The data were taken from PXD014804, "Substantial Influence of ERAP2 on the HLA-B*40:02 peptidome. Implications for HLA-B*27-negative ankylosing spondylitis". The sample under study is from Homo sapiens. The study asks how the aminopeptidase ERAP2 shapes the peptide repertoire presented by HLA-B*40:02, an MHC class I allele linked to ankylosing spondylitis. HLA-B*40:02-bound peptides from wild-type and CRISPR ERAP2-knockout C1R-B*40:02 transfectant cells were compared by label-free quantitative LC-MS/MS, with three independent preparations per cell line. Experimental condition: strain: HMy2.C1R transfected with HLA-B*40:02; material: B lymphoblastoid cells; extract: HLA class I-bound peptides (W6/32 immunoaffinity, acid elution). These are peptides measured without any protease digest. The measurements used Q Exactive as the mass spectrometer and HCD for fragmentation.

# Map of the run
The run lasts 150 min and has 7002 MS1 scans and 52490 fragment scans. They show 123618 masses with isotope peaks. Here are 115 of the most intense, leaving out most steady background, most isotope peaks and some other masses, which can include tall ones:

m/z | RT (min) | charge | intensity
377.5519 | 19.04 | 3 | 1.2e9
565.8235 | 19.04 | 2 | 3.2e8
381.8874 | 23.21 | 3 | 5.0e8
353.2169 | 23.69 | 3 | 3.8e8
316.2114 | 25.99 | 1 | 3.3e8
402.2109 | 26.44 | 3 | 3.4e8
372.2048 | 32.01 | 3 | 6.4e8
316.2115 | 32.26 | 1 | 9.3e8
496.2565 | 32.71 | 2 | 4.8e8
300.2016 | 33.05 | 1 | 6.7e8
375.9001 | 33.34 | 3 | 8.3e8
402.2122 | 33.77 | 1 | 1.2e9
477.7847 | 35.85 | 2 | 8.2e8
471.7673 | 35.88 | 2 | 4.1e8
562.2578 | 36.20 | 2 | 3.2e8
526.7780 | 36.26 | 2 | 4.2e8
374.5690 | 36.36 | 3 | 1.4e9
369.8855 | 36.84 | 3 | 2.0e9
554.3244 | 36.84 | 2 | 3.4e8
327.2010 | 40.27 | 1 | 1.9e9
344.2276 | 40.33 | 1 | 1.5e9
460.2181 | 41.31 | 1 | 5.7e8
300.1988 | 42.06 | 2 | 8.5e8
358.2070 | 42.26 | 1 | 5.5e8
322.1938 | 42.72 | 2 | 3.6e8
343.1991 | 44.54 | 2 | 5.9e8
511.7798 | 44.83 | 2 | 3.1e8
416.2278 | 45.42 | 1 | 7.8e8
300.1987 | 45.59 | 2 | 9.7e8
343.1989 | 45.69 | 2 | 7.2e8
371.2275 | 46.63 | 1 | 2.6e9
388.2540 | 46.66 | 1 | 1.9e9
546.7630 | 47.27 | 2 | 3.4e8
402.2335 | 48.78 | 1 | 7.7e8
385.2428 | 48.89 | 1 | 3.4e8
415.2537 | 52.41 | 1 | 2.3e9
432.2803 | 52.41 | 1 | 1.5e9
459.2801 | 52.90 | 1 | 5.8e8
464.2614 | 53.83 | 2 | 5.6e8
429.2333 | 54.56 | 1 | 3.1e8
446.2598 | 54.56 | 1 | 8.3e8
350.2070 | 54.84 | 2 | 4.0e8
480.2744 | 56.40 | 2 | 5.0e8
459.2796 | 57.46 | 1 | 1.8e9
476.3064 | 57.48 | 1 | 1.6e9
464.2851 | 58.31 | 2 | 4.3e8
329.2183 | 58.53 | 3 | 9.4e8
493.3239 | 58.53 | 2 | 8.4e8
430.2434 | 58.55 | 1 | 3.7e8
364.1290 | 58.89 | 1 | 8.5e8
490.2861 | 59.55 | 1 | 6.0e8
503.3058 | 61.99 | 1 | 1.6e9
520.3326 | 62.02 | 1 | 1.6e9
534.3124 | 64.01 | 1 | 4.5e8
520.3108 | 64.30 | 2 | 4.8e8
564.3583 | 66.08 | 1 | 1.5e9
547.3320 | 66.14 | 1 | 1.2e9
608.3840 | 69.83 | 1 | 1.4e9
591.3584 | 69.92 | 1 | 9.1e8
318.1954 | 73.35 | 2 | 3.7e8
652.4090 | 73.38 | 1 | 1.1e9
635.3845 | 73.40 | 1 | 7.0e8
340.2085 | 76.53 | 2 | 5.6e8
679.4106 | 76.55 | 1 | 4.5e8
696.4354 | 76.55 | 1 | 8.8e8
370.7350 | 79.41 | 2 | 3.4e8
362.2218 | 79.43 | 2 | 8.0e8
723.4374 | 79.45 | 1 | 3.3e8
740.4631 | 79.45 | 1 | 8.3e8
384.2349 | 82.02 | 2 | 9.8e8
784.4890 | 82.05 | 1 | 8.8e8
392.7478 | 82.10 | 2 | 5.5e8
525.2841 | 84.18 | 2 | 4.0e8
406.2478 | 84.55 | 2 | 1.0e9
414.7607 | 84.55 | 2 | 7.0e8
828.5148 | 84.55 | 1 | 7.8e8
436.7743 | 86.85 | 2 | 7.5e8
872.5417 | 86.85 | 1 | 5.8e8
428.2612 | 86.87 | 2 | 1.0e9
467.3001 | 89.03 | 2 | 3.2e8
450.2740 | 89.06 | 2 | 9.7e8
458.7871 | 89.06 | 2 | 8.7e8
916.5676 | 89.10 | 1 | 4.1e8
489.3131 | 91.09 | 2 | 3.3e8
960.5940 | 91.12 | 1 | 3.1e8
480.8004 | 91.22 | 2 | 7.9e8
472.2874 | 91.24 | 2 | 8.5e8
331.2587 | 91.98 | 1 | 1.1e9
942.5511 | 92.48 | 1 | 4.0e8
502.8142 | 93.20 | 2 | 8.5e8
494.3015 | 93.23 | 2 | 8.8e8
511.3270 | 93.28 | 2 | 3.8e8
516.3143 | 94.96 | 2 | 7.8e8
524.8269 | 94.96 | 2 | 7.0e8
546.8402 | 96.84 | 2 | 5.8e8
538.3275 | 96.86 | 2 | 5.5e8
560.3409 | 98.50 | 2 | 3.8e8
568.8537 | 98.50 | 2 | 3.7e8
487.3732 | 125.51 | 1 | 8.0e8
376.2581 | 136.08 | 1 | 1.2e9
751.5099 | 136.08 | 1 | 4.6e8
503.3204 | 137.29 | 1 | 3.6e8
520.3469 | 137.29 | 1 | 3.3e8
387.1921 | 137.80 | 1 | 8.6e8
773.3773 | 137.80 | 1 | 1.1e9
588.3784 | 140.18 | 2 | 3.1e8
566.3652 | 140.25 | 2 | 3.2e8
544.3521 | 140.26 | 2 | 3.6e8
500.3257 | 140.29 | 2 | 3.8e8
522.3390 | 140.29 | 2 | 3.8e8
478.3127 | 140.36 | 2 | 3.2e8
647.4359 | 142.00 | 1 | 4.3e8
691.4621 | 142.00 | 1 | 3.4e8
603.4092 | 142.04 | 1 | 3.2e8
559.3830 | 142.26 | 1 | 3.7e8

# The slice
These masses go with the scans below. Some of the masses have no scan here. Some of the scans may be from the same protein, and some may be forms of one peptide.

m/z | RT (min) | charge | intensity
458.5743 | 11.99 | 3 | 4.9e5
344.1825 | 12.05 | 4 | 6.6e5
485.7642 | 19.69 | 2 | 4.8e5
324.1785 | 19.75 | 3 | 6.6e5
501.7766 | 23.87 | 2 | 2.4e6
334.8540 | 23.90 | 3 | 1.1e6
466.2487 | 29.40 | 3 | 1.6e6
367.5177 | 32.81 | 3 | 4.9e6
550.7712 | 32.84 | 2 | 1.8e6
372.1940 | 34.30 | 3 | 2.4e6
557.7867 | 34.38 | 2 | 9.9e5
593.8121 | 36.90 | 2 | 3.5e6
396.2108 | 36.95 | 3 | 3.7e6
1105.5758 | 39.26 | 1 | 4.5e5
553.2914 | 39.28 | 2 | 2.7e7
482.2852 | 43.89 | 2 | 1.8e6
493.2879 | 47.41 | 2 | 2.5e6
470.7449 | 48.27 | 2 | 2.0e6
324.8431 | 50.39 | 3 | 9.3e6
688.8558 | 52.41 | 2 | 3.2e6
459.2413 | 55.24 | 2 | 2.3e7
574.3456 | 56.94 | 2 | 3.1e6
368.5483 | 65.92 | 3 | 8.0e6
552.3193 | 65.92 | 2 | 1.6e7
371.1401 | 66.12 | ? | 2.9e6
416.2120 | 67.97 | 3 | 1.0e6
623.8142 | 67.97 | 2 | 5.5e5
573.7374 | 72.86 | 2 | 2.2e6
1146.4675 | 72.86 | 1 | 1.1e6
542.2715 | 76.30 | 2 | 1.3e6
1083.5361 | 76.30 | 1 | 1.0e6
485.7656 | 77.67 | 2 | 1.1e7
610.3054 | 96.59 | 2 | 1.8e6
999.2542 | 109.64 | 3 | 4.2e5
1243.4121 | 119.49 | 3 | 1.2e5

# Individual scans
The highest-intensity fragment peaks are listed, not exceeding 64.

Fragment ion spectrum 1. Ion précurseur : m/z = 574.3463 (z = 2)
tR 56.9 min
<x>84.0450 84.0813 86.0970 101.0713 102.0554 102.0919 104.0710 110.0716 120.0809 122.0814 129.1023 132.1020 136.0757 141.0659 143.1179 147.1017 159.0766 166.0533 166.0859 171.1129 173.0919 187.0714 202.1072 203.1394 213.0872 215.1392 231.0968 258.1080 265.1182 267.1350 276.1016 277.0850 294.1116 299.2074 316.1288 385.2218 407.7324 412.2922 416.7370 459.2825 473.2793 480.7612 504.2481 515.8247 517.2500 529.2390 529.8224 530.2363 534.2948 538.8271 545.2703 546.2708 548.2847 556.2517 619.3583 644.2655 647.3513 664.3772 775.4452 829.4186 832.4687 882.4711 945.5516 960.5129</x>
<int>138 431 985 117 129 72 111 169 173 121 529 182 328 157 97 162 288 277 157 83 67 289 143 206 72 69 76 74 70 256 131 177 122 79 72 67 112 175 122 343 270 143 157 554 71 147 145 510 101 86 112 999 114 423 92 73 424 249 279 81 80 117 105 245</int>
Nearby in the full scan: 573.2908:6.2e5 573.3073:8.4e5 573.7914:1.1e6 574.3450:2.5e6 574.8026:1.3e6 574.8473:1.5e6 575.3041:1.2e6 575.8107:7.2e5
Ions assigned: 203.14 -> y2 +LA, 385.22 -> b3 +REV, 548.28 -> b4 +Y, 647.35 -> b5 +V, 775.45 -> b6 +K, 832.47 -> b7 +G, 416.74 -> b7^2, 945.55 -> b8 +L, 473.28 -> b8^2, 529.82 -> b9^2 +L, 407.73 -> b7-H2O^2, 619.36 -> a5, 299.21 -> internal-KGL, 412.29 -> internal-KGLL, 84.05 -> Imm-E-H2O, 84.08 -> Imm-K-NH3, 86.10 -> Imm-L/I, 102.06 -> Imm-E, 136.08 -> Imm-Y
Match: REVYVKGLLA (confident, 99%)
From: Centrosomal protein of 55 kDa (CEP55, Q53EZ4)

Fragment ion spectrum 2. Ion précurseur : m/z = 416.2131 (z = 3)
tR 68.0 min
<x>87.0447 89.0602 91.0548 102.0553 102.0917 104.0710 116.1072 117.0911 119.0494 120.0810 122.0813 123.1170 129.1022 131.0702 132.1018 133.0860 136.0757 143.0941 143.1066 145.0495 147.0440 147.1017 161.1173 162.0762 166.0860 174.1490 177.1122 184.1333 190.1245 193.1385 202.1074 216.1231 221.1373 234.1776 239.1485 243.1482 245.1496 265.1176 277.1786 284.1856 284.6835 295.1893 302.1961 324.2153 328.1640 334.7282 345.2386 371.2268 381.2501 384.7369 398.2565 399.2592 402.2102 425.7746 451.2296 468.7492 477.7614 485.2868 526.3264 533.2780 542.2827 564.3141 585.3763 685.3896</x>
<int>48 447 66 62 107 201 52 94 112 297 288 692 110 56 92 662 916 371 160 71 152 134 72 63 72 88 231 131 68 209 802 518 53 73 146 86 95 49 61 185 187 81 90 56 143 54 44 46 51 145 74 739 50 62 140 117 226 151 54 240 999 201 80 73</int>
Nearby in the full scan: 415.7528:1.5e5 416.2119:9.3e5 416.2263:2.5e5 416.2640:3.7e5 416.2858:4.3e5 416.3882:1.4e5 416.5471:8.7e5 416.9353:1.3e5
Ions assigned: 166.09 -> y1 +F, 451.23 -> y3 +RE, 564.31 -> y4 +L, 477.76 -> y7^2 +RSF, 542.28 -> y8^2 +E, 533.28 -> y8-H2O^2, 265.12 -> a2, 102.06 -> Imm-E, 120.08 -> Imm-F, 136.08 -> Imm-Y
Match: YERSFLREF (confident, 99%)
From: Anaphase-promoting complex subunit 2 (ANAPC2, Q9UJX6)

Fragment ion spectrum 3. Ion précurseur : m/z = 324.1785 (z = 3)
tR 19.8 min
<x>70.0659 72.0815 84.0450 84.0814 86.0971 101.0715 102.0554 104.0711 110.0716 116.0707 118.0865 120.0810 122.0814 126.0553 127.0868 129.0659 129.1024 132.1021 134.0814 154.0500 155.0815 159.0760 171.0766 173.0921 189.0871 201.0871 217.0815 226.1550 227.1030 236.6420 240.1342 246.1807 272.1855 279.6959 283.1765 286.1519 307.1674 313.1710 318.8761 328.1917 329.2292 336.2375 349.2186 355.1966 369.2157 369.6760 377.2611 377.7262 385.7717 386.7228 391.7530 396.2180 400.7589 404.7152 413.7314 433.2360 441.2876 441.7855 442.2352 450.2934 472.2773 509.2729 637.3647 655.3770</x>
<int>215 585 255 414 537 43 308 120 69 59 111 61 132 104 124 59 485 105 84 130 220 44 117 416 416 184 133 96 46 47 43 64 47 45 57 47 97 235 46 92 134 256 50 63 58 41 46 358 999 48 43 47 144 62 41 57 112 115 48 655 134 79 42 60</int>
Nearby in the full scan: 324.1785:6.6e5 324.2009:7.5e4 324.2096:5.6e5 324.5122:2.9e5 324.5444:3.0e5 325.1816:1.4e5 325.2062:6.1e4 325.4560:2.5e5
Ions assigned: 118.09 -> y1 +V, 246.18 -> y2 +K, 472.28 -> y4 +PE, 236.64 -> y4^2, 349.22 -> y6^2 +PK, 377.73 -> y7^2 +G, 217.08 -> b2 +SE, 369.22 -> y7-NH3^2, 189.09 -> a2, 283.18 -> internal-GPK, 355.20 -> internal-KPE, 70.07 -> Imm-P, 72.08 -> Imm-V, 84.05 -> Imm-E-H2O, 84.08 -> Imm-K-NH3, 102.06 -> Imm-E
Match: SEGPKPEKV (confident, 98%)
From: Protein PRRC2C (PRRC2C, Q9Y520)

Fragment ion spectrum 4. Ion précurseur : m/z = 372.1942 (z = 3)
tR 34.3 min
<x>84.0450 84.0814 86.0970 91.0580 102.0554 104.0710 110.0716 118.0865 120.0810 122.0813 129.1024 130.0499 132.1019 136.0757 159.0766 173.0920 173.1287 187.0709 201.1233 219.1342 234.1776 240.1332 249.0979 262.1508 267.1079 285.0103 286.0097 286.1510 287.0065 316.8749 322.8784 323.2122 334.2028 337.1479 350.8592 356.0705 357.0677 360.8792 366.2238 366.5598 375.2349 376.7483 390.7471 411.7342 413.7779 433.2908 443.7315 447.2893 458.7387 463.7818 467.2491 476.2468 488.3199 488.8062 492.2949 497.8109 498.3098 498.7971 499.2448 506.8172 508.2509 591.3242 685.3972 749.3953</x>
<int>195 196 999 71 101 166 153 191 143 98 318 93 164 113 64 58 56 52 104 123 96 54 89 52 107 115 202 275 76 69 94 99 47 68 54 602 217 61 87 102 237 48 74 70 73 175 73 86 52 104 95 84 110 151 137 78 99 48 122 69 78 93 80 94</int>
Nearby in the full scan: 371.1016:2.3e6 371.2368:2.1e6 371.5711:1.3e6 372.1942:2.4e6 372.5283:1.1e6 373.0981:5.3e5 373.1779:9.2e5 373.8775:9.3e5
Ions assigned: 132.10 -> y1 +L, 375.23 -> y3 +SR, 488.32 -> y4 +I, 749.40 -> y6 +NM(ox), 443.73 -> y7^2 +H, 508.25 -> y8^2 +E, 685.40 -> y6-CH4SO, 411.73 -> y7-CH4SO^2, 499.24 -> y8-H2O^2, 201.12 -> a2, 350.86 -> precursor-CH4SO^3, 84.05 -> Imm-E-H2O, 86.10 -> Imm-L/I, 102.06 -> Imm-E, 110.07 -> Imm-H
Match: VEHNM(ox)ISRL (confident, 99%)
From: Probable helicase senataxin (SETX, Q7Z333)

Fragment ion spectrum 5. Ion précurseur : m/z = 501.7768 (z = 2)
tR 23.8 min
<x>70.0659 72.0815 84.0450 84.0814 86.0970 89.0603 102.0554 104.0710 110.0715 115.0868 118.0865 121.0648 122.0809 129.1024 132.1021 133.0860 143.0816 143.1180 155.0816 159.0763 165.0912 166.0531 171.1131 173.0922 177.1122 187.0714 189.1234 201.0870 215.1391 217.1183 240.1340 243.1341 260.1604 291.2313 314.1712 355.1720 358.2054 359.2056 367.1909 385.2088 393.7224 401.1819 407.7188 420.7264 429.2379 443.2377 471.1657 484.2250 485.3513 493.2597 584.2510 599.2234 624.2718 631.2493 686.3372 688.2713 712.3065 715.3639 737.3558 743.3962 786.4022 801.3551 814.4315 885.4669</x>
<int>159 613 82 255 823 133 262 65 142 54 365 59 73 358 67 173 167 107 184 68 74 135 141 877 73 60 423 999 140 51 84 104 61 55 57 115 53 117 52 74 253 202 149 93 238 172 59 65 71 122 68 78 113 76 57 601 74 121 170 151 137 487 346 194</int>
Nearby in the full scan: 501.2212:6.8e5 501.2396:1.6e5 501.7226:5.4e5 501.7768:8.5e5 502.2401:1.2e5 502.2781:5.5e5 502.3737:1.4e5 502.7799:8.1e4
Ions assigned: 118.09 -> y1 +V, 189.12 -> y2 +A, 260.16 -> y3 +A, 743.40 -> b6, 814.43 -> b7 +A, 407.72 -> b7^2, 885.47 -> b8 +A, 443.24 -> b8^2, 171.11 -> y2-H2O, 240.13 -> b2-H2O, 493.26 -> precursor-NH3^2, 72.08 -> Imm-V, 84.05 -> Imm-E-H2O, 84.08 -> Imm-K-NH3, 102.06 -> Imm-E
Match: KEKEEVAAV (probable, 90%)
From: Sperm surface protein Sp17 (SPA17, Q15506)
Apparently also in the isolation window: AELGM(ox)EHQA [z=2] - 201.09 -> b2, 314.17 -> b3, 355.17 -> y3, 631.25 -> y5, 688.27 -> y6, 801.36 -> y7

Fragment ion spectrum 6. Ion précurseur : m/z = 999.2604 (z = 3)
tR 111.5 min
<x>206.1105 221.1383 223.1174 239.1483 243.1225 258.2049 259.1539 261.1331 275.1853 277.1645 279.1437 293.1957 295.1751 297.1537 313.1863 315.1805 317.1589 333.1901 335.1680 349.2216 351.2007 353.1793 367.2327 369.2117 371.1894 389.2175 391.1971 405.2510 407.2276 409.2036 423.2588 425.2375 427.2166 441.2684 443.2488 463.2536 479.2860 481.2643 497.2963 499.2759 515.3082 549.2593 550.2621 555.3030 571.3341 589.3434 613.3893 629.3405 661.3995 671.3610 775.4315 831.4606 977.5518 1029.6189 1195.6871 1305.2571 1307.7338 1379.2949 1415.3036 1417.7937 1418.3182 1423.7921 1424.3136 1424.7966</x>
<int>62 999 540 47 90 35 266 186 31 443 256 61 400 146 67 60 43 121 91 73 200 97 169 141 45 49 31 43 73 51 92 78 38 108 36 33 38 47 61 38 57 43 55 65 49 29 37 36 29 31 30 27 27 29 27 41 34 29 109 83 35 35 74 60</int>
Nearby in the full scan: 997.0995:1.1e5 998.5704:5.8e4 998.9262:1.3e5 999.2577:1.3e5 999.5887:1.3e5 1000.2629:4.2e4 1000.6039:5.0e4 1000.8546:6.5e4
Ions assigned: no ion series assigned
Match: not identified

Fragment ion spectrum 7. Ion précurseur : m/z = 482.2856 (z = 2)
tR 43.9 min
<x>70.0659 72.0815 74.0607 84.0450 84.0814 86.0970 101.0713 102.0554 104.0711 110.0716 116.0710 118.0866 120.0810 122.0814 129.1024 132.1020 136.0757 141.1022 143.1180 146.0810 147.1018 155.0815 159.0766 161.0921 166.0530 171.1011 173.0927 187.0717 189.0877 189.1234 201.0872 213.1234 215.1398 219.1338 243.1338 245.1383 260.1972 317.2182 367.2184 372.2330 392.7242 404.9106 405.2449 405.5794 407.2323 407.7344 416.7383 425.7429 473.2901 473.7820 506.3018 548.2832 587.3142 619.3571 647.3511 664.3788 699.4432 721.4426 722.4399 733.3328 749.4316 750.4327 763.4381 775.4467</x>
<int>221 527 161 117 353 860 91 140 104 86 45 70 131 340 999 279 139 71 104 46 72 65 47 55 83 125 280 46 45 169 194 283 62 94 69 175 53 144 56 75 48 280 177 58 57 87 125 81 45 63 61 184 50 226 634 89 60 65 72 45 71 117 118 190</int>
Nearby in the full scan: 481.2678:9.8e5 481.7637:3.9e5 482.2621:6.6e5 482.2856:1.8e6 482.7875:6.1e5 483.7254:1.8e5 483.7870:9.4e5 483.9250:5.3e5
Relative to scan 1, the neutral mass is about 184.12 Da lighter. The peaks in common include that scan's b4, b5, b6 and b7^2.
Ions assigned: 132.10 -> y1 +L, 189.12 -> y2 +G, 317.22 -> y3 +K, 548.28 -> b4, 647.35 -> b5 +V, 775.45 -> b6 +K, 416.74 -> b7^2 +G, 407.73 -> b7-H2O^2, 619.36 -> a5, 72.08 -> Imm-V, 84.05 -> Imm-E-H2O, 84.08 -> Imm-K-NH3, 86.10 -> Imm-L/I, 102.06 -> Imm-E, 136.08 -> Imm-Y
Match: REVYVKGL (probable, 95%)
From: Centrosomal protein of 55 kDa (CEP55, Q53EZ4)

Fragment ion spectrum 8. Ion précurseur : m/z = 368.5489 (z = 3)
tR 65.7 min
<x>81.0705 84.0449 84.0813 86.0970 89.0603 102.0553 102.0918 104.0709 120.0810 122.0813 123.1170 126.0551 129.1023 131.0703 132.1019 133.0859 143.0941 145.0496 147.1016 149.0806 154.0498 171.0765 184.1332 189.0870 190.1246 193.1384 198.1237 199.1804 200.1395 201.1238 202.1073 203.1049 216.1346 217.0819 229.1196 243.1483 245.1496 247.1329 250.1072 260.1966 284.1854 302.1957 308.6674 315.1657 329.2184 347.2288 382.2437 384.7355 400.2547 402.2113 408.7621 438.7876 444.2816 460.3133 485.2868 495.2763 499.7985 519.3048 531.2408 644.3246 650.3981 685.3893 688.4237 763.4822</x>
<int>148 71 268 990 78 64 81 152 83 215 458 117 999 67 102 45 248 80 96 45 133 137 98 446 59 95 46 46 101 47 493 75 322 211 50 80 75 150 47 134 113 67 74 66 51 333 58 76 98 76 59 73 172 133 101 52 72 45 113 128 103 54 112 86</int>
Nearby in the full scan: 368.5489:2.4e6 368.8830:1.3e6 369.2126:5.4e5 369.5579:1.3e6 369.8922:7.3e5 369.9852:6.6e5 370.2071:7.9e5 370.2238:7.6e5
Ions assigned: 132.10 -> y1 +L, 260.20 -> y2 +K, 347.23 -> y3 +S, 460.31 -> y4 +I, 688.42 -> y6 +DL, 408.76 -> y7^2 +K, 444.28 -> y8^2 +A, 217.08 -> b2 +SE, 531.24 -> b5 +AKD, 644.32 -> b6 +L, 329.22 -> y3-H2O, 499.80 -> y9-H2O^2, 189.09 -> a2, 315.17 -> internal-AKD, 84.04 -> Imm-E-H2O, 84.08 -> Imm-K-NH3, 86.10 -> Imm-L/I, 102.06 -> Imm-E
Match: SEAKDLISKL (confident, 99%)
From: MAP kinase-interacting serine/threonine-protein kinase 1 (MKNK1, Q9BUB5)

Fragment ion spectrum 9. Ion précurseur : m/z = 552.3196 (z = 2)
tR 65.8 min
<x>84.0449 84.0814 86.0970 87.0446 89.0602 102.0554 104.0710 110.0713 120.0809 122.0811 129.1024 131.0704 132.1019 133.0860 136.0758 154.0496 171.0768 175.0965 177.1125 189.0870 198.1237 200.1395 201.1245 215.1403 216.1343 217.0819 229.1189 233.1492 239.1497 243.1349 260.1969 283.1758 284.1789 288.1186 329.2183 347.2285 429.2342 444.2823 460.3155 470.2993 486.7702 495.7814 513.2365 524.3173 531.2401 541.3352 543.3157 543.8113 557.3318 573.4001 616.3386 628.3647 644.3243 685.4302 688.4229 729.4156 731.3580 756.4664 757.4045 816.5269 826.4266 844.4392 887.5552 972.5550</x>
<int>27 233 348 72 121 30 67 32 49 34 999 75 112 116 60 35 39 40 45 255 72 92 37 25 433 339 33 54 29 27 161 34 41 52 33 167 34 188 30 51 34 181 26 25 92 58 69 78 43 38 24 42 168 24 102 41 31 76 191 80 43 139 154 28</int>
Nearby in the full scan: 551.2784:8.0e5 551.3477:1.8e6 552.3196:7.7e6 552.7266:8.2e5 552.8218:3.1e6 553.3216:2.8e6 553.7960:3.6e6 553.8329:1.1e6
Same neutral mass as scan 8, in a different charge state and at about the same time. Recurring here: that scan's b5, b6, y1, y2, y3, y4, y6 and y8^2.
Ions assigned: 132.10 -> y1 +L, 260.20 -> y2 +K, 347.23 -> y3 +S, 460.32 -> y4 +I, 573.40 -> y5 +L, 688.42 -> y6 +D, 887.56 -> y8 +AK, 444.28 -> y8^2, 217.08 -> b2 +SE, 288.12 -> b3 +A, 531.24 -> b5 +KD, 644.32 -> b6 +L, 757.40 -> b7 +I, 844.44 -> b8 +S, 486.77 -> b9^2 +K, 329.22 -> y3-H2O, 826.43 -> b8-H2O, 189.09 -> a2, 729.42 -> a7, 543.32 -> precursor-H2O^2, 198.12 -> internal-SK-H2O, 200.14 -> internal-AK, 201.12 -> internal-IS, 216.13 -> internal-SK, 229.12 -> internal-DL, 429.23 -> internal-DLIS, 470.30 -> internal-KDLI, 84.04 -> Imm-E-H2O, 84.08 -> Imm-K-NH3, 86.10 -> Imm-L/I, 102.06 -> Imm-E
Match: SEAKDLISKL (confident, 99%)
From: MAP kinase-interacting serine/threonine-protein kinase 1 (MKNK1, Q9BUB5)

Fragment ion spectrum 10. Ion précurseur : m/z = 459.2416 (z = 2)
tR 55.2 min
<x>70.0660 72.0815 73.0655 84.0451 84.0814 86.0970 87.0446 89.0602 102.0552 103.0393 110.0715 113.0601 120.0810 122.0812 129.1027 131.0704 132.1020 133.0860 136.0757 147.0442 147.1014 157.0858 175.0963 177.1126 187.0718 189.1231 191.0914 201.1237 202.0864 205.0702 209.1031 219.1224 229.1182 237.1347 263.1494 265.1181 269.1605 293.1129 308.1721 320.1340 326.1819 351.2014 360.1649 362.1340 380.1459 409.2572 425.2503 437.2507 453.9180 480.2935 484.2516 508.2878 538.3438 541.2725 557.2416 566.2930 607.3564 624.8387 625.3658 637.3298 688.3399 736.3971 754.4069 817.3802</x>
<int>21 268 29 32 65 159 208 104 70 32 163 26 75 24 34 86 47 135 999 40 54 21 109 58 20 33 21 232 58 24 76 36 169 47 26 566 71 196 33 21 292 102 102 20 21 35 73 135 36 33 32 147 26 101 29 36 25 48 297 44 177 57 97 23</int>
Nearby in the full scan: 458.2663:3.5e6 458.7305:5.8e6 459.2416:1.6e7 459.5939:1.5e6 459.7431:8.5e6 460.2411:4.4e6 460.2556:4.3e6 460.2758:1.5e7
Ions assigned: 189.12 -> y2 +AV, 326.18 -> y3 +H, 425.25 -> y4 +V, 625.37 -> y6 +SL, 754.41 -> y7 +E, 293.11 -> b2 +YE, 380.15 -> b3 +S, 308.17 -> y3-H2O, 607.36 -> y6-H2O, 736.40 -> y7-H2O, 362.13 -> b3-H2O, 265.12 -> a2, 201.12 -> internal-SL, 209.10 -> internal-HA, 237.13 -> internal-VH, 437.25 -> internal-SLVH, 72.08 -> Imm-V, 84.05 -> Imm-E-H2O, 86.10 -> Imm-L/I, 102.06 -> Imm-E, 110.07 -> Imm-H, 136.08 -> Imm-Y
Match: YESLVHAV (confident, 99%)
From: Peroxisomal membrane protein PMP34 (SLC25A17, O43808)

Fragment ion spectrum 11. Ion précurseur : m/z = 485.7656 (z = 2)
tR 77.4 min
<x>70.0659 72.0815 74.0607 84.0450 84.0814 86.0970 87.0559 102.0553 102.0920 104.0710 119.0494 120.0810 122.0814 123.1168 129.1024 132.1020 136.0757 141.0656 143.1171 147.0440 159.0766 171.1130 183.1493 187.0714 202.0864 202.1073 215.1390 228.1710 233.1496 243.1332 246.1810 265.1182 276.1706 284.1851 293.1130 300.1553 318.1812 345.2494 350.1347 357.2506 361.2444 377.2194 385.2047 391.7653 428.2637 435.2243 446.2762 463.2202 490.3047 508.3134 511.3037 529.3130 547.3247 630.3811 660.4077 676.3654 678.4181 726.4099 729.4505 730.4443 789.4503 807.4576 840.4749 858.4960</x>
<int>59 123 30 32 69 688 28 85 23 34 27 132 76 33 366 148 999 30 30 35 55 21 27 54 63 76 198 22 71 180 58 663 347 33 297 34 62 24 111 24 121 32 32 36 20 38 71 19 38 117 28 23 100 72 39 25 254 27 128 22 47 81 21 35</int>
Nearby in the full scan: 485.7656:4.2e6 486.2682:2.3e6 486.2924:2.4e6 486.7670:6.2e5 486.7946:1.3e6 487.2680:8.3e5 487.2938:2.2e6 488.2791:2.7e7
Ions assigned: 132.10 -> y1 +L, 233.15 -> y2 +T, 361.24 -> y3 +K, 508.31 -> y4 +F, 678.42 -> y6 +GI, 807.46 -> y7 +E, 293.11 -> b2 +YE, 350.13 -> b3 +G, 463.22 -> b4 +I, 215.14 -> y2-H2O, 490.30 -> y4-H2O, 660.41 -> y6-H2O, 789.45 -> y7-H2O, 265.12 -> a2, 435.22 -> a4, 143.12 -> internal-GI-CO, 159.08 -> internal-EG-CO, 171.11 -> internal-GI, 187.07 -> internal-EG, 276.17 -> internal-FK, 300.16 -> internal-EGI, 318.18 -> internal-GIF, 377.22 -> internal-FKT, 446.28 -> internal-GIFK, 74.06 -> Imm-T, 84.05 -> Imm-E-H2O, 84.08 -> Imm-K-NH3, 86.10 -> Imm-L/I, 102.06 -> Imm-E, 120.08 -> Imm-F, 136.08 -> Imm-Y
Match: YEGIFKTL (confident, 99%)
From: Ataxin-2-like protein (ATXN2L, Q8WWM7)

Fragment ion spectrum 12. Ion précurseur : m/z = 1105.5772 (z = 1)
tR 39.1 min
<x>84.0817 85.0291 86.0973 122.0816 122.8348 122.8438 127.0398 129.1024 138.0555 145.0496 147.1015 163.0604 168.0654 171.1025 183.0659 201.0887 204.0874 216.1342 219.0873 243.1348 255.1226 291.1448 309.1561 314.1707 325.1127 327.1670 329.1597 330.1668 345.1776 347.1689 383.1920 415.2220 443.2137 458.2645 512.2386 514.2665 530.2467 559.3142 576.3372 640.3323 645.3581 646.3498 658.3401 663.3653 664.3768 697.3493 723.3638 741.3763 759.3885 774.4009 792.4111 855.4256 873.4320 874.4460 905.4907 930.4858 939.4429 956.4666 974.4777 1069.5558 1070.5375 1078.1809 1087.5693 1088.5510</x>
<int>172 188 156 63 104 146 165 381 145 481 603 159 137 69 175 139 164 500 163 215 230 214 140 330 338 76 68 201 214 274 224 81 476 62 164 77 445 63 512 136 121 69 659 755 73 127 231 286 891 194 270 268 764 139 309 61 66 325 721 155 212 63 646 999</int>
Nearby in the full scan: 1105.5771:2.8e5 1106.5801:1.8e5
Ions assigned: 576.34 -> y5, 663.37 -> y6 +S, 792.41 -> y7 +E, 905.49 -> y8 +L, 201.09 -> b2 +AE, 314.17 -> b3 +L, 443.21 -> b4 +E, 530.25 -> b5 +S, 658.34 -> b6 +K, 759.39 -> b7 +T, 873.43 -> b8 +N, 974.48 -> b9 +T, 559.31 -> y5-NH3, 645.36 -> y6-H2O, 774.40 -> y7-H2O, 512.24 -> b5-H2O, 640.33 -> b6-H2O, 741.38 -> b7-H2O, 855.43 -> b8-H2O, 956.47 -> b9-H2O, 415.22 -> a4, 1087.57 -> precursor-H2O, 1088.55 -> precursor-NH3, 216.13 -> internal-SK, 243.13 -> internal-EL, 327.17 -> internal-ESK-H2O, 330.17 -> internal-LES, 345.18 -> internal-ESK, 458.26 -> internal-LESK, 84.08 -> Imm-K-NH3, 86.10 -> Imm-L/I
Match: AELESKTNTL (confident, 99%)
From: Centrosomal protein of 55 kDa (CEP55, Q53EZ4)

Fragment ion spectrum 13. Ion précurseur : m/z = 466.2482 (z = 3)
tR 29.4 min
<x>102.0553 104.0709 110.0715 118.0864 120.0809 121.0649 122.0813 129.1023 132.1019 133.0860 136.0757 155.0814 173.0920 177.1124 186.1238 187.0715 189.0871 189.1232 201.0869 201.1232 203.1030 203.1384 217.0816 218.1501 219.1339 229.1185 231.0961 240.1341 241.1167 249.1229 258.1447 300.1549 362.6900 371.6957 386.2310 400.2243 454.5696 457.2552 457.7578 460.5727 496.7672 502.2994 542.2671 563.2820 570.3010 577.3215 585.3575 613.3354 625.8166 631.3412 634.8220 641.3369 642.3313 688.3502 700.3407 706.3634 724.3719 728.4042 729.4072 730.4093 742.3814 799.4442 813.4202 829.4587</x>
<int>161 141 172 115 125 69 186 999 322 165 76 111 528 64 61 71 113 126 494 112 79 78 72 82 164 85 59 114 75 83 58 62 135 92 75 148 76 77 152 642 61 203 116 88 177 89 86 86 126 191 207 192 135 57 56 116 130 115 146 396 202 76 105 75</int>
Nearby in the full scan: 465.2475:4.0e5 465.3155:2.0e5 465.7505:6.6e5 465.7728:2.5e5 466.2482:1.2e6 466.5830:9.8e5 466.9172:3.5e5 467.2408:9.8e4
Ions assigned: 132.10 -> y1 +L, 219.13 -> y2 +S, 577.32 -> y5 +EKT, 706.36 -> y6 +E, 496.77 -> y9^2 +TGK, 570.30 -> y10^2 +F, 634.82 -> y11^2 +E, 258.14 -> b2 +KE, 563.28 -> b5 +FTG, 201.12 -> y2-H2O, 688.35 -> y6-H2O, 625.82 -> y11-H2O^2, 240.13 -> b2-H2O, 241.12 -> b2-NH3, 121.06 -> b2-NH3^2, 460.57 -> precursor-NH3^3, 102.06 -> Imm-E, 120.08 -> Imm-F
Match: KEFTGKEEKTSL (confident, 99%)
From: Fanconi anemia group D2 protein (FANCD2, Q9BXW9)

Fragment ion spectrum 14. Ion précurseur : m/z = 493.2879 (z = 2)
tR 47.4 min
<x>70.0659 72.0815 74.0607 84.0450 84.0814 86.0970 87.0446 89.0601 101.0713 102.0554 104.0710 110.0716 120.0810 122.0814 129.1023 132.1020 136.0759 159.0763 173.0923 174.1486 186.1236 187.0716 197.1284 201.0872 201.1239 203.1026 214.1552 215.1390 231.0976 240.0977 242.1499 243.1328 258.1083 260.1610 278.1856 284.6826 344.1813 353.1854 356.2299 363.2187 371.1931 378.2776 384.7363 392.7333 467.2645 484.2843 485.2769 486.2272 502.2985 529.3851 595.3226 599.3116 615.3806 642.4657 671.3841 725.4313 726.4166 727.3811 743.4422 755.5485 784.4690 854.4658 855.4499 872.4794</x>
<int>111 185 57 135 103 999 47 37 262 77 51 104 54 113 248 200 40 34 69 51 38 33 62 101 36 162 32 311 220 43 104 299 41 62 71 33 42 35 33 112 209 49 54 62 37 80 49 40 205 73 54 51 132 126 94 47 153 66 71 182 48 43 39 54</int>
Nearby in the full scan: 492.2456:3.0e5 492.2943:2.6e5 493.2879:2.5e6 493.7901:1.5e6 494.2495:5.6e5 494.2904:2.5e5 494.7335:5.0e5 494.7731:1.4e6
Ions assigned: 132.10 -> y1 +L, 260.16 -> y2 +Q, 502.30 -> y5 +GGK, 615.38 -> y6 +L, 743.44 -> y7 +Q, 872.48 -> y8 +E, 243.13 -> b2 +IE, 371.19 -> b3 +Q, 484.28 -> b4 +L, 726.42 -> b7 +GGK, 854.47 -> b8 +Q, 242.15 -> y2-H2O, 485.28 -> y5-NH3, 855.45 -> y8-NH3, 353.19 -> b3-H2O, 215.14 -> a2, 186.12 -> internal-GK, 240.10 -> internal-EQ-H2O, 258.11 -> internal-EQ, 356.23 -> internal-LGGK, 84.05 -> Imm-E-H2O, 84.08 -> Imm-K-NH3, 86.10 -> Imm-L/I, 101.07 -> Imm-Q, 102.06 -> Imm-E
Match: IEQLGGKQL (probable, 90%); alternatively ELQLNKQL (unlikely, 5%)
More than one sequence is compatible with the scan.
From: V-type proton ATPase subunit H (ATP6V1H, Q9UI12)

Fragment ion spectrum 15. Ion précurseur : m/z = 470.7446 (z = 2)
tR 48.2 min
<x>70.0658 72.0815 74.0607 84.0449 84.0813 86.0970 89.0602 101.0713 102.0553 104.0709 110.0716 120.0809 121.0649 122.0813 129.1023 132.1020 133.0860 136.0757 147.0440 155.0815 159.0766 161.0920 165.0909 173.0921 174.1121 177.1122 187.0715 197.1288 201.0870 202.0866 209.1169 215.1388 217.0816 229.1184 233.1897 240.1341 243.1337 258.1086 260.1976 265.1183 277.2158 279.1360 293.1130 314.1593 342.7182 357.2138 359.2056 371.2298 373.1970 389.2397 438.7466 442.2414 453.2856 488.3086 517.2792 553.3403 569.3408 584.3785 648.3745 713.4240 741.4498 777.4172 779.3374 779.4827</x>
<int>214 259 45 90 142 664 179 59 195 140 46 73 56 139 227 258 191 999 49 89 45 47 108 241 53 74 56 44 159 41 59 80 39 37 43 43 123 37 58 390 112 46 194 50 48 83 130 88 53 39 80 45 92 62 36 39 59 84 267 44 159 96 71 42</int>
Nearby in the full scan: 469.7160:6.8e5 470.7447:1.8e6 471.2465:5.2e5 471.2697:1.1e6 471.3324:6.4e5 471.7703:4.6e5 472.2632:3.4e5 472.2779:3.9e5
Ions assigned: 132.10 -> y1 +L, 279.14 -> y2 +M(ox), 648.37 -> y6, 777.42 -> y7 +E, 293.11 -> b2 +YE, 215.14 -> y2-CH4SO, 584.38 -> y6-CH4SO, 713.42 -> y7-CH4SO, 265.12 -> a2, 438.75 -> precursor-CH4SO^2, 173.09 -> internal-EA-CO, 201.09 -> internal-EA, 72.08 -> Imm-V, 84.04 -> Imm-E-H2O, 84.08 -> Imm-K-NH3, 86.10 -> Imm-L/I, 102.06 -> Imm-E, 136.08 -> Imm-Y
Match: YEAKVAM(ox)L (likely, 75%); alternatively YEMKIGSI (unlikely, 5%)
More than one sequence is compatible with the scan.
From: Centrosomal protein POC5 (POC5, Q8NA72), if the peptide is right

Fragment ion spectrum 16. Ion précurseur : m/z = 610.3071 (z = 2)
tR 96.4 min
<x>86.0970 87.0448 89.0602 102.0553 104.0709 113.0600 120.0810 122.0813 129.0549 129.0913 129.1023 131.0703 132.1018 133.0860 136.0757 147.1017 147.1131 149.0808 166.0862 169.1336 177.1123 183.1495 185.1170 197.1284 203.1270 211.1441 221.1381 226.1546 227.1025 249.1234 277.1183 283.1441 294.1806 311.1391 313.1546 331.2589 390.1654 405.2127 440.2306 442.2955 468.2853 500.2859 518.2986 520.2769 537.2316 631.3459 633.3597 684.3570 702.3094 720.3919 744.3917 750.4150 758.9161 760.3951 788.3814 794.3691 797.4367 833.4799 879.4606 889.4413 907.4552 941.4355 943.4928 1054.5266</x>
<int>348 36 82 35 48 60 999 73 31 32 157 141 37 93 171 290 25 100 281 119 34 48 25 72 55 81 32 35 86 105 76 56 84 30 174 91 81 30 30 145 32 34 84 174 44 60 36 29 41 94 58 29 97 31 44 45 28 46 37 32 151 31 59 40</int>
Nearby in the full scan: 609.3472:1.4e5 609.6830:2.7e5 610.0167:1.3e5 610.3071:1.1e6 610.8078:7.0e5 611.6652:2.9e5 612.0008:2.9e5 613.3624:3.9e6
Ions assigned: 166.09 -> y1 +F, 313.15 -> y2 +F, 702.31 -> y5 +PEY, 943.49 -> y7 +KL, 277.12 -> b2 +FE, 405.21 -> b3 +K, 518.30 -> b4 +L, 744.39 -> b6 +PE, 907.46 -> b7 +Y, 1054.53 -> b8 +F, 500.29 -> b4-H2O, 889.44 -> b7-H2O, 249.12 -> a2, 879.46 -> a7, 183.15 -> internal-LP-CO, 211.14 -> internal-LP, 227.10 -> internal-PE, 283.14 -> internal-YF-CO, 311.14 -> internal-YF, 390.17 -> internal-PEY, 468.29 -> internal-EKLP, 537.23 -> internal-PEYF, 86.10 -> Imm-L/I, 102.06 -> Imm-E, 120.08 -> Imm-F, 136.08 -> Imm-Y
Match: FEKLPEYFF (confident, 99%)
From: Fanconi anemia group D2 protein (FANCD2, Q9BXW9)

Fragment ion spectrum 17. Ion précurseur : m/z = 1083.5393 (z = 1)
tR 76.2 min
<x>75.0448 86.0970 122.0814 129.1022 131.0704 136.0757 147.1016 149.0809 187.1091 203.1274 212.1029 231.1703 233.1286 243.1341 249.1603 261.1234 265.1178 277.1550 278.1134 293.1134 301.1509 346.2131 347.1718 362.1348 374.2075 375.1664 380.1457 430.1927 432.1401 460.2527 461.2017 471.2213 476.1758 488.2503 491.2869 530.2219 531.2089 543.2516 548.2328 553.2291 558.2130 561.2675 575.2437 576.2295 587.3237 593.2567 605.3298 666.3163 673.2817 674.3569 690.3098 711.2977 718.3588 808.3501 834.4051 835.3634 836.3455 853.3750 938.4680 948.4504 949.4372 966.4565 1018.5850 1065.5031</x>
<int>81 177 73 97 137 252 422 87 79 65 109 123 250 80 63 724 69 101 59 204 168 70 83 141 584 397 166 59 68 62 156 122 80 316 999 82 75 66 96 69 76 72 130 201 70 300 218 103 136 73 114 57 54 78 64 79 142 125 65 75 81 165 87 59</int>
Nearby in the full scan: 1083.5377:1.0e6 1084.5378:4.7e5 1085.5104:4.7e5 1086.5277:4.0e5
Ions assigned: 231.17 -> y2 +IV, 491.29 -> y4 +PY, 605.33 -> y5 +N, 293.11 -> b2 +YE, 380.15 -> b3 +S, 593.26 -> b5 +VN, 690.31 -> b6 +P, 853.38 -> b7 +Y, 966.46 -> b8 +I, 461.20 -> b4-H2O, 575.24 -> b5-H2O, 576.23 -> b5-NH3, 673.28 -> b6-NH3, 835.36 -> b7-H2O, 836.35 -> b7-NH3, 948.45 -> b8-H2O, 949.44 -> b8-NH3, 265.12 -> a2, 938.47 -> a8, 187.11 -> internal-SV, 212.10 -> internal-NP, 233.13 -> internal-PY-CO, 249.16 -> internal-YI-CO, 261.12 -> internal-PY, 277.16 -> internal-YI, 301.15 -> internal-SVN, 374.21 -> internal-PYI, 375.17 -> internal-NPY, 430.19 -> internal-ESVN, 488.25 -> internal-NPYI, 86.10 -> Imm-L/I, 136.08 -> Imm-Y
Match: YESVNPYIV (confident, 99%)
From: Armadillo-like helical domain-containing protein 3 (ARMH3, Q5T2E6)

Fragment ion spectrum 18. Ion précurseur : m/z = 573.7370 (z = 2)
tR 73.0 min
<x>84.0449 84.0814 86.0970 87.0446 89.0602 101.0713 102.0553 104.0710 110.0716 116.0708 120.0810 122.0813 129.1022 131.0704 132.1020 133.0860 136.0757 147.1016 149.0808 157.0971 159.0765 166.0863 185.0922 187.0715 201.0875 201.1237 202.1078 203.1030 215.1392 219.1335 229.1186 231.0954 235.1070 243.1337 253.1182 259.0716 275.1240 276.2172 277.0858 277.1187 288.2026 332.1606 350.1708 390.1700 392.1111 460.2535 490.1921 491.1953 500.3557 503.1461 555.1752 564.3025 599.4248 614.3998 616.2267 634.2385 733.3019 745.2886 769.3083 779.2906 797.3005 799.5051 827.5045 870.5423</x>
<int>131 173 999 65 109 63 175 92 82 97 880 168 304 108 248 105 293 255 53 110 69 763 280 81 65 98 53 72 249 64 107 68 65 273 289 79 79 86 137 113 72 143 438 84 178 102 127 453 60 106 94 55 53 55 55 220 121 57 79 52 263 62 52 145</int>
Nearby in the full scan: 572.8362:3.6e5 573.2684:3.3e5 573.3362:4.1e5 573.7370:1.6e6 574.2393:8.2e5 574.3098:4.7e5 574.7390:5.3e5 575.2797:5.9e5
Ions assigned: 166.09 -> y1 +F, 253.12 -> y2 +S, 350.17 -> y3 +P, 243.13 -> b2 +LE, 390.17 -> b3 +M(ox), 634.24 -> b5 +ED, 797.30 -> b6 +Y, 235.11 -> y2-H2O, 332.16 -> y3-H2O, 616.23 -> b5-H2O, 733.30 -> b6-CH4SO, 779.29 -> b6-H2O, 215.14 -> a2, 769.31 -> a6, 157.10 -> internal-PS-CO, 185.09 -> internal-PS, 277.09 -> internal-EM(ox), 392.11 -> internal-M(ox)ED, 555.18 -> internal-M(ox)EDY, 84.04 -> Imm-E-H2O, 86.10 -> Imm-L/I, 102.06 -> Imm-E, 120.08 -> Imm-F, 136.08 -> Imm-Y
Match: LEM(ox)EDYPSF (confident, 99%)
From: Protein AATF (AATF, Q9NY61)

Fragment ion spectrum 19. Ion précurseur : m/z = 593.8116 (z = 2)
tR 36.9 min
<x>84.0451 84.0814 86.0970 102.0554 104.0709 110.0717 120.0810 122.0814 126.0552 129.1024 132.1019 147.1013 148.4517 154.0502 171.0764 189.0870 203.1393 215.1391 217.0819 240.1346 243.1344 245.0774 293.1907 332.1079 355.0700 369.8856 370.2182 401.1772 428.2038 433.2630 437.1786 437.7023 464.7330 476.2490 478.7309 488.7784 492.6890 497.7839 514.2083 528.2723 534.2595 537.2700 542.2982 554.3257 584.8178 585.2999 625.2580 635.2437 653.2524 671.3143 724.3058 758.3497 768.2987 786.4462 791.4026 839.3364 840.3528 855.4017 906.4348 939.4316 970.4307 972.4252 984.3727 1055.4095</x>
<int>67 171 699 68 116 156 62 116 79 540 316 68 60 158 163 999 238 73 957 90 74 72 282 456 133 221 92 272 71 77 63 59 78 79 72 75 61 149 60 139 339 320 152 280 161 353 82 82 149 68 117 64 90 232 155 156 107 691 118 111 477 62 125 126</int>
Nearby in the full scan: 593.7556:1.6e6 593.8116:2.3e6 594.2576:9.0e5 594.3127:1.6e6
Ions assigned: 132.10 -> y1 +L, 786.45 -> y7, 401.18 -> b3 +RED, 478.73 -> b8^2, 840.35 -> b7-NH3, 939.43 -> b8-NH3, 585.30 -> precursor-NH3^2, 84.05 -> Imm-E-H2O, 86.10 -> Imm-L/I, 102.06 -> Imm-E
Match: REDERGNVVL (probable, 90%)
From: Kinesin-like protein KIF7 (KIF7, Q2M1P5)
Apparently also in the isolation window: SEDPSHPSM(ox)AL [z=2] - 203.14 -> y2, 217.08 -> b2, 332.11 -> b3, 534.26 -> y5, 653.25 -> b6, 671.31 -> y6, 758.35 -> y7, 855.40 -> y8, 970.43 -> y9, 984.37 -> b9, 1055.41 -> b10

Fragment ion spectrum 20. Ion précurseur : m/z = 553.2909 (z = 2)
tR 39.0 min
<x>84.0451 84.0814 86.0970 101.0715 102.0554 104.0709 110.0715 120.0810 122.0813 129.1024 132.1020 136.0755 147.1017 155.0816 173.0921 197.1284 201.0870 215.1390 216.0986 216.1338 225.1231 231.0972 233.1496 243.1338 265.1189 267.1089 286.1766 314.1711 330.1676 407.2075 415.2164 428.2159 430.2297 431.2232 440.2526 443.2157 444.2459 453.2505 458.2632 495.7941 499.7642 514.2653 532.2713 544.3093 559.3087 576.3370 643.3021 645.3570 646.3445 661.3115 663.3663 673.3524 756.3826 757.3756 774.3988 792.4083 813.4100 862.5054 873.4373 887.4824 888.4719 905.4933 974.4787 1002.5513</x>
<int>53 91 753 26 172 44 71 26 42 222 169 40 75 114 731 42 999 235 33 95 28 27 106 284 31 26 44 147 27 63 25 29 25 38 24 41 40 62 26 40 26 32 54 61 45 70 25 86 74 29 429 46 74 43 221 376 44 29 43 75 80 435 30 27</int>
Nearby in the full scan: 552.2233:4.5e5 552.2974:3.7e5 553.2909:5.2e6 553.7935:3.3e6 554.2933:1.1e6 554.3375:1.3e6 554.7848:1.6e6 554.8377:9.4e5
The same neutral mass as scan 12, at another charge and at about the same time. Recurring here: that scan's b3, b4, b8, b9, y5, y6, y7 and y8.
Ions assigned: 132.10 -> y1 +L, 233.15 -> y2 +T, 576.34 -> y5 +KTN, 663.37 -> y6 +S, 792.41 -> y7 +E, 905.49 -> y8 +L, 453.25 -> y8^2, 201.09 -> b2 +AE, 314.17 -> b3 +L, 443.22 -> b4 +E, 873.44 -> b8, 974.48 -> b9 +T, 215.14 -> y2-H2O, 330.17 -> y3-NH3, 430.23 -> y4-H2O, 559.31 -> y5-NH3, 645.36 -> y6-H2O, 646.34 -> y6-NH3, 774.40 -> y7-H2O, 887.48 -> y8-H2O, 888.47 -> y8-NH3, 444.25 -> y8-H2O^2, 428.22 -> b8-H2O^2, 173.09 -> a2, 286.18 -> a3, 415.22 -> a4, 216.10 -> internal-TN, 216.13 -> internal-SK, 225.12 -> internal-EL-H2O, 243.13 -> internal-EL, 431.22 -> internal-SKTN, 458.26 -> internal-LESK, 84.05 -> Imm-E-H2O, 84.08 -> Imm-K-NH3, 86.10 -> Imm-L/I, 102.06 -> Imm-E
Match: AELESKTNTL (confident, 99%)
From: Centrosomal protein of 55 kDa (CEP55, Q53EZ4)

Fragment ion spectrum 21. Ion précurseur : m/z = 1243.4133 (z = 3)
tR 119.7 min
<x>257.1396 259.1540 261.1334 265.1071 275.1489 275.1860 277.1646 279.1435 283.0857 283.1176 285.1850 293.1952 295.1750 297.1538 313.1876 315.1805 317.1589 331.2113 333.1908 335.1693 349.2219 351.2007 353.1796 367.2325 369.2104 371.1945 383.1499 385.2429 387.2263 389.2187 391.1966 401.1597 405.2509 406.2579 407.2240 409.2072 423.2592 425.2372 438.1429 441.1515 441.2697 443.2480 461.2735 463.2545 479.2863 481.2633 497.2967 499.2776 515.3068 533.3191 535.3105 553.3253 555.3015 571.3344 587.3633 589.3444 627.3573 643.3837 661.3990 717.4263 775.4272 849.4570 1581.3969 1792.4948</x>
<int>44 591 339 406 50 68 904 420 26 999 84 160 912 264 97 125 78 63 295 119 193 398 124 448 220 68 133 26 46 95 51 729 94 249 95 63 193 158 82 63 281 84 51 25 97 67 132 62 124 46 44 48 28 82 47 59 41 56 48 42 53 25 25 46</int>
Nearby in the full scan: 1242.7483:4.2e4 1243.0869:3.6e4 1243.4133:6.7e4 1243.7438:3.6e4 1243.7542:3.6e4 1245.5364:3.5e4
Ions assigned: no ion series assigned
Match: unknown

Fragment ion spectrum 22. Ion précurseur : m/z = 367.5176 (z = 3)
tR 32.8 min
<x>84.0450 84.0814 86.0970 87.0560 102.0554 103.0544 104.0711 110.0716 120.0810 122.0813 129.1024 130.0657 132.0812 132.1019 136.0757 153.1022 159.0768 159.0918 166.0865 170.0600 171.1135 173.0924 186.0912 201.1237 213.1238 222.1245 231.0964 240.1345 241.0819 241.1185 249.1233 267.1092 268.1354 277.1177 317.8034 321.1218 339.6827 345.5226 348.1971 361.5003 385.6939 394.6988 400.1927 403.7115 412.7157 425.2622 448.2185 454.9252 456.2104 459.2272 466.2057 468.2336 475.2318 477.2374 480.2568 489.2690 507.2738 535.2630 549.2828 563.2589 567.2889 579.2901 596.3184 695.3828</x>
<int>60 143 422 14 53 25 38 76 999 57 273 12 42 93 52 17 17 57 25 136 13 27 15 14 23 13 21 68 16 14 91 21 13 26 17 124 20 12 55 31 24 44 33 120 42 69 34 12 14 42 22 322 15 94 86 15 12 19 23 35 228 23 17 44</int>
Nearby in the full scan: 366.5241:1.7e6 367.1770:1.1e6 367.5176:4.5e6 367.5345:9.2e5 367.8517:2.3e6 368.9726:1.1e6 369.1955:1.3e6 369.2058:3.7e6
Ions assigned: 166.09 -> y1 +F, 480.26 -> y4 +GRT, 567.29 -> y5 +S, 695.38 -> y6 +K, 348.20 -> y6^2, 412.72 -> y7^2 +E, 477.24 -> y8^2 +E, 277.12 -> b2 +FE, 468.23 -> b8^2, 549.28 -> y5-H2O, 339.68 -> y6-NH3^2, 403.71 -> y7-H2O^2, 459.23 -> b8-H2O^2, 249.12 -> a2, 84.05 -> Imm-E-H2O, 84.08 -> Imm-K-NH3, 102.06 -> Imm-E, 120.08 -> Imm-F
Match: FEEKSGRTF (confident, 99%)
From: RNA polymerase II subunit A C-terminal domain phosphatase SSU72 (SSU72, Q9NP77)

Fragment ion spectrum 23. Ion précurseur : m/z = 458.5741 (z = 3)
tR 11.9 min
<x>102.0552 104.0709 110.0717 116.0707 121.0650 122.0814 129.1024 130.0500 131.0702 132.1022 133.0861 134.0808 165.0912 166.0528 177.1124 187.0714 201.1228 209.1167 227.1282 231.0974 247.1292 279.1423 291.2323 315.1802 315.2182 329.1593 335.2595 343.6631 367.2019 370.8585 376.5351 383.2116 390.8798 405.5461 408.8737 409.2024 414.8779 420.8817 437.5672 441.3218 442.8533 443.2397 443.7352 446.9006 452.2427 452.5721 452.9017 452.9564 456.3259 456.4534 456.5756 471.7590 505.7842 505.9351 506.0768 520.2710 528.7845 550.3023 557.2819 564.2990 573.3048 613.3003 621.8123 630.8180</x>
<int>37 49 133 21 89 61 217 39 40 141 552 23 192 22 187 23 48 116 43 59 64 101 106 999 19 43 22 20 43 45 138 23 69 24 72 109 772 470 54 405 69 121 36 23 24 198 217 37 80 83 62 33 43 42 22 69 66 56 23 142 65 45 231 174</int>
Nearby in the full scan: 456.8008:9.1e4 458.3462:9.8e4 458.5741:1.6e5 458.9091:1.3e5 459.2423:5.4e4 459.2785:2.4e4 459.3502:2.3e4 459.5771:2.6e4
Ions assigned: 132.10 -> y1 +L, 247.13 -> y2 +D, 557.28 -> b4, 279.14 -> b4^2, 343.66 -> b5^2 +E, 471.76 -> b7^2 +KK, 528.78 -> b8^2 +N, 564.30 -> b9^2 +A, 621.81 -> b10^2 +D, 520.27 -> b8-NH3^2, 613.30 -> b10-NH3^2, 452.57 -> precursor-H2O^3, 452.90 -> precursor-NH3^3, 102.06 -> Imm-E
Match: RERDEKKNADL (probable, 90%)
From: Protein PRRC2C (PRRC2C, Q9Y520)

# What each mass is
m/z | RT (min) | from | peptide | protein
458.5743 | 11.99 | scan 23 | RERDEKKNADL | PRRC2C
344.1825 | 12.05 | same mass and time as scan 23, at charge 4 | RERDEKKNADL | PRRC2C
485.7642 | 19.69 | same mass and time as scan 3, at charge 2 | SEGPKPEKV | PRRC2C
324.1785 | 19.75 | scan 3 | SEGPKPEKV | PRRC2C
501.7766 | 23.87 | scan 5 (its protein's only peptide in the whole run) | KEKEEVAAV | SPA17 (rests on one peptide)
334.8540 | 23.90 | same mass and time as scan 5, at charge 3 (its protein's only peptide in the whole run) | KEKEEVAAV | SPA17 (rests on one peptide)
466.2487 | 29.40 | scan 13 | KEFTGKEEKTSL | FANCD2
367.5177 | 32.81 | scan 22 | FEEKSGRTF | SSU72
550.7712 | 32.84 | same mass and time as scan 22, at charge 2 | FEEKSGRTF | SSU72
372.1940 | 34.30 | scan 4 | VEHNM(ox)ISRL | SETX
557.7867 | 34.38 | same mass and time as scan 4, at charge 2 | VEHNM(ox)ISRL | SETX
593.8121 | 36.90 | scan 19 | REDERGNVVL | KIF7
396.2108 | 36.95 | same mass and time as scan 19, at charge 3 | REDERGNVVL | KIF7
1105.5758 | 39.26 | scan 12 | AELESKTNTL | CEP55
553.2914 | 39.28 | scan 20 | AELESKTNTL | CEP55
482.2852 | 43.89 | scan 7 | REVYVKGL | CEP55
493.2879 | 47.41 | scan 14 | IEQLGGKQL | ATP6V1H
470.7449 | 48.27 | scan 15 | YEAKVAM(ox)L (uncertain) | POC5, if the peptide is right
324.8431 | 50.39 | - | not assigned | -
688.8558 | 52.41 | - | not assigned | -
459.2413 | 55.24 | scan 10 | YESLVHAV | SLC25A17
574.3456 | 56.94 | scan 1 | REVYVKGLLA | CEP55
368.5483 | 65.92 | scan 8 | SEAKDLISKL | MKNK1
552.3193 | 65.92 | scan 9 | SEAKDLISKL | MKNK1
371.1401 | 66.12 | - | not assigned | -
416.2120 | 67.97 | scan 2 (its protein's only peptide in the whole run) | YERSFLREF | ANAPC2 (rests on one peptide)
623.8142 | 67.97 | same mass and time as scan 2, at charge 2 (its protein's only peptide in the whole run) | YERSFLREF | ANAPC2 (rests on one peptide)
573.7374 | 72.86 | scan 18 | LEM(ox)EDYPSF | AATF
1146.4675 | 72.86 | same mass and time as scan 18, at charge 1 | LEM(ox)EDYPSF | AATF
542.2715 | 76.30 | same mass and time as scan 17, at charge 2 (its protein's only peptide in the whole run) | YESVNPYIV | ARMH3 (rests on one peptide)
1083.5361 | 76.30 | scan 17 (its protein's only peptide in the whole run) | YESVNPYIV | ARMH3 (rests on one peptide)
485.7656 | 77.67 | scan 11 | YEGIFKTL | ATXN2L
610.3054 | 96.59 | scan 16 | FEKLPEYFF | FANCD2
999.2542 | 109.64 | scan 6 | not assigned | -
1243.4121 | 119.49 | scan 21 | not assigned | -

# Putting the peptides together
- Scans 1, 7, 12 and 20: 3 peptides of Centrosomal protein of 55 kDa (CEP55, Q53EZ4). These scans cover residues 140-149 and 191-200 of its 464 residues.
- Scans 3 and 23: 2 peptides of Protein PRRC2C (PRRC2C, Q9Y520). These scans cover residues 976-984 and 1509-1519 of its 2896 residues.
- Scans 13 and 16: 2 peptides of Fanconi anemia group D2 protein (FANCD2, Q9BXW9). These scans cover residues 154-162 and 905-916 of its 1451 residues.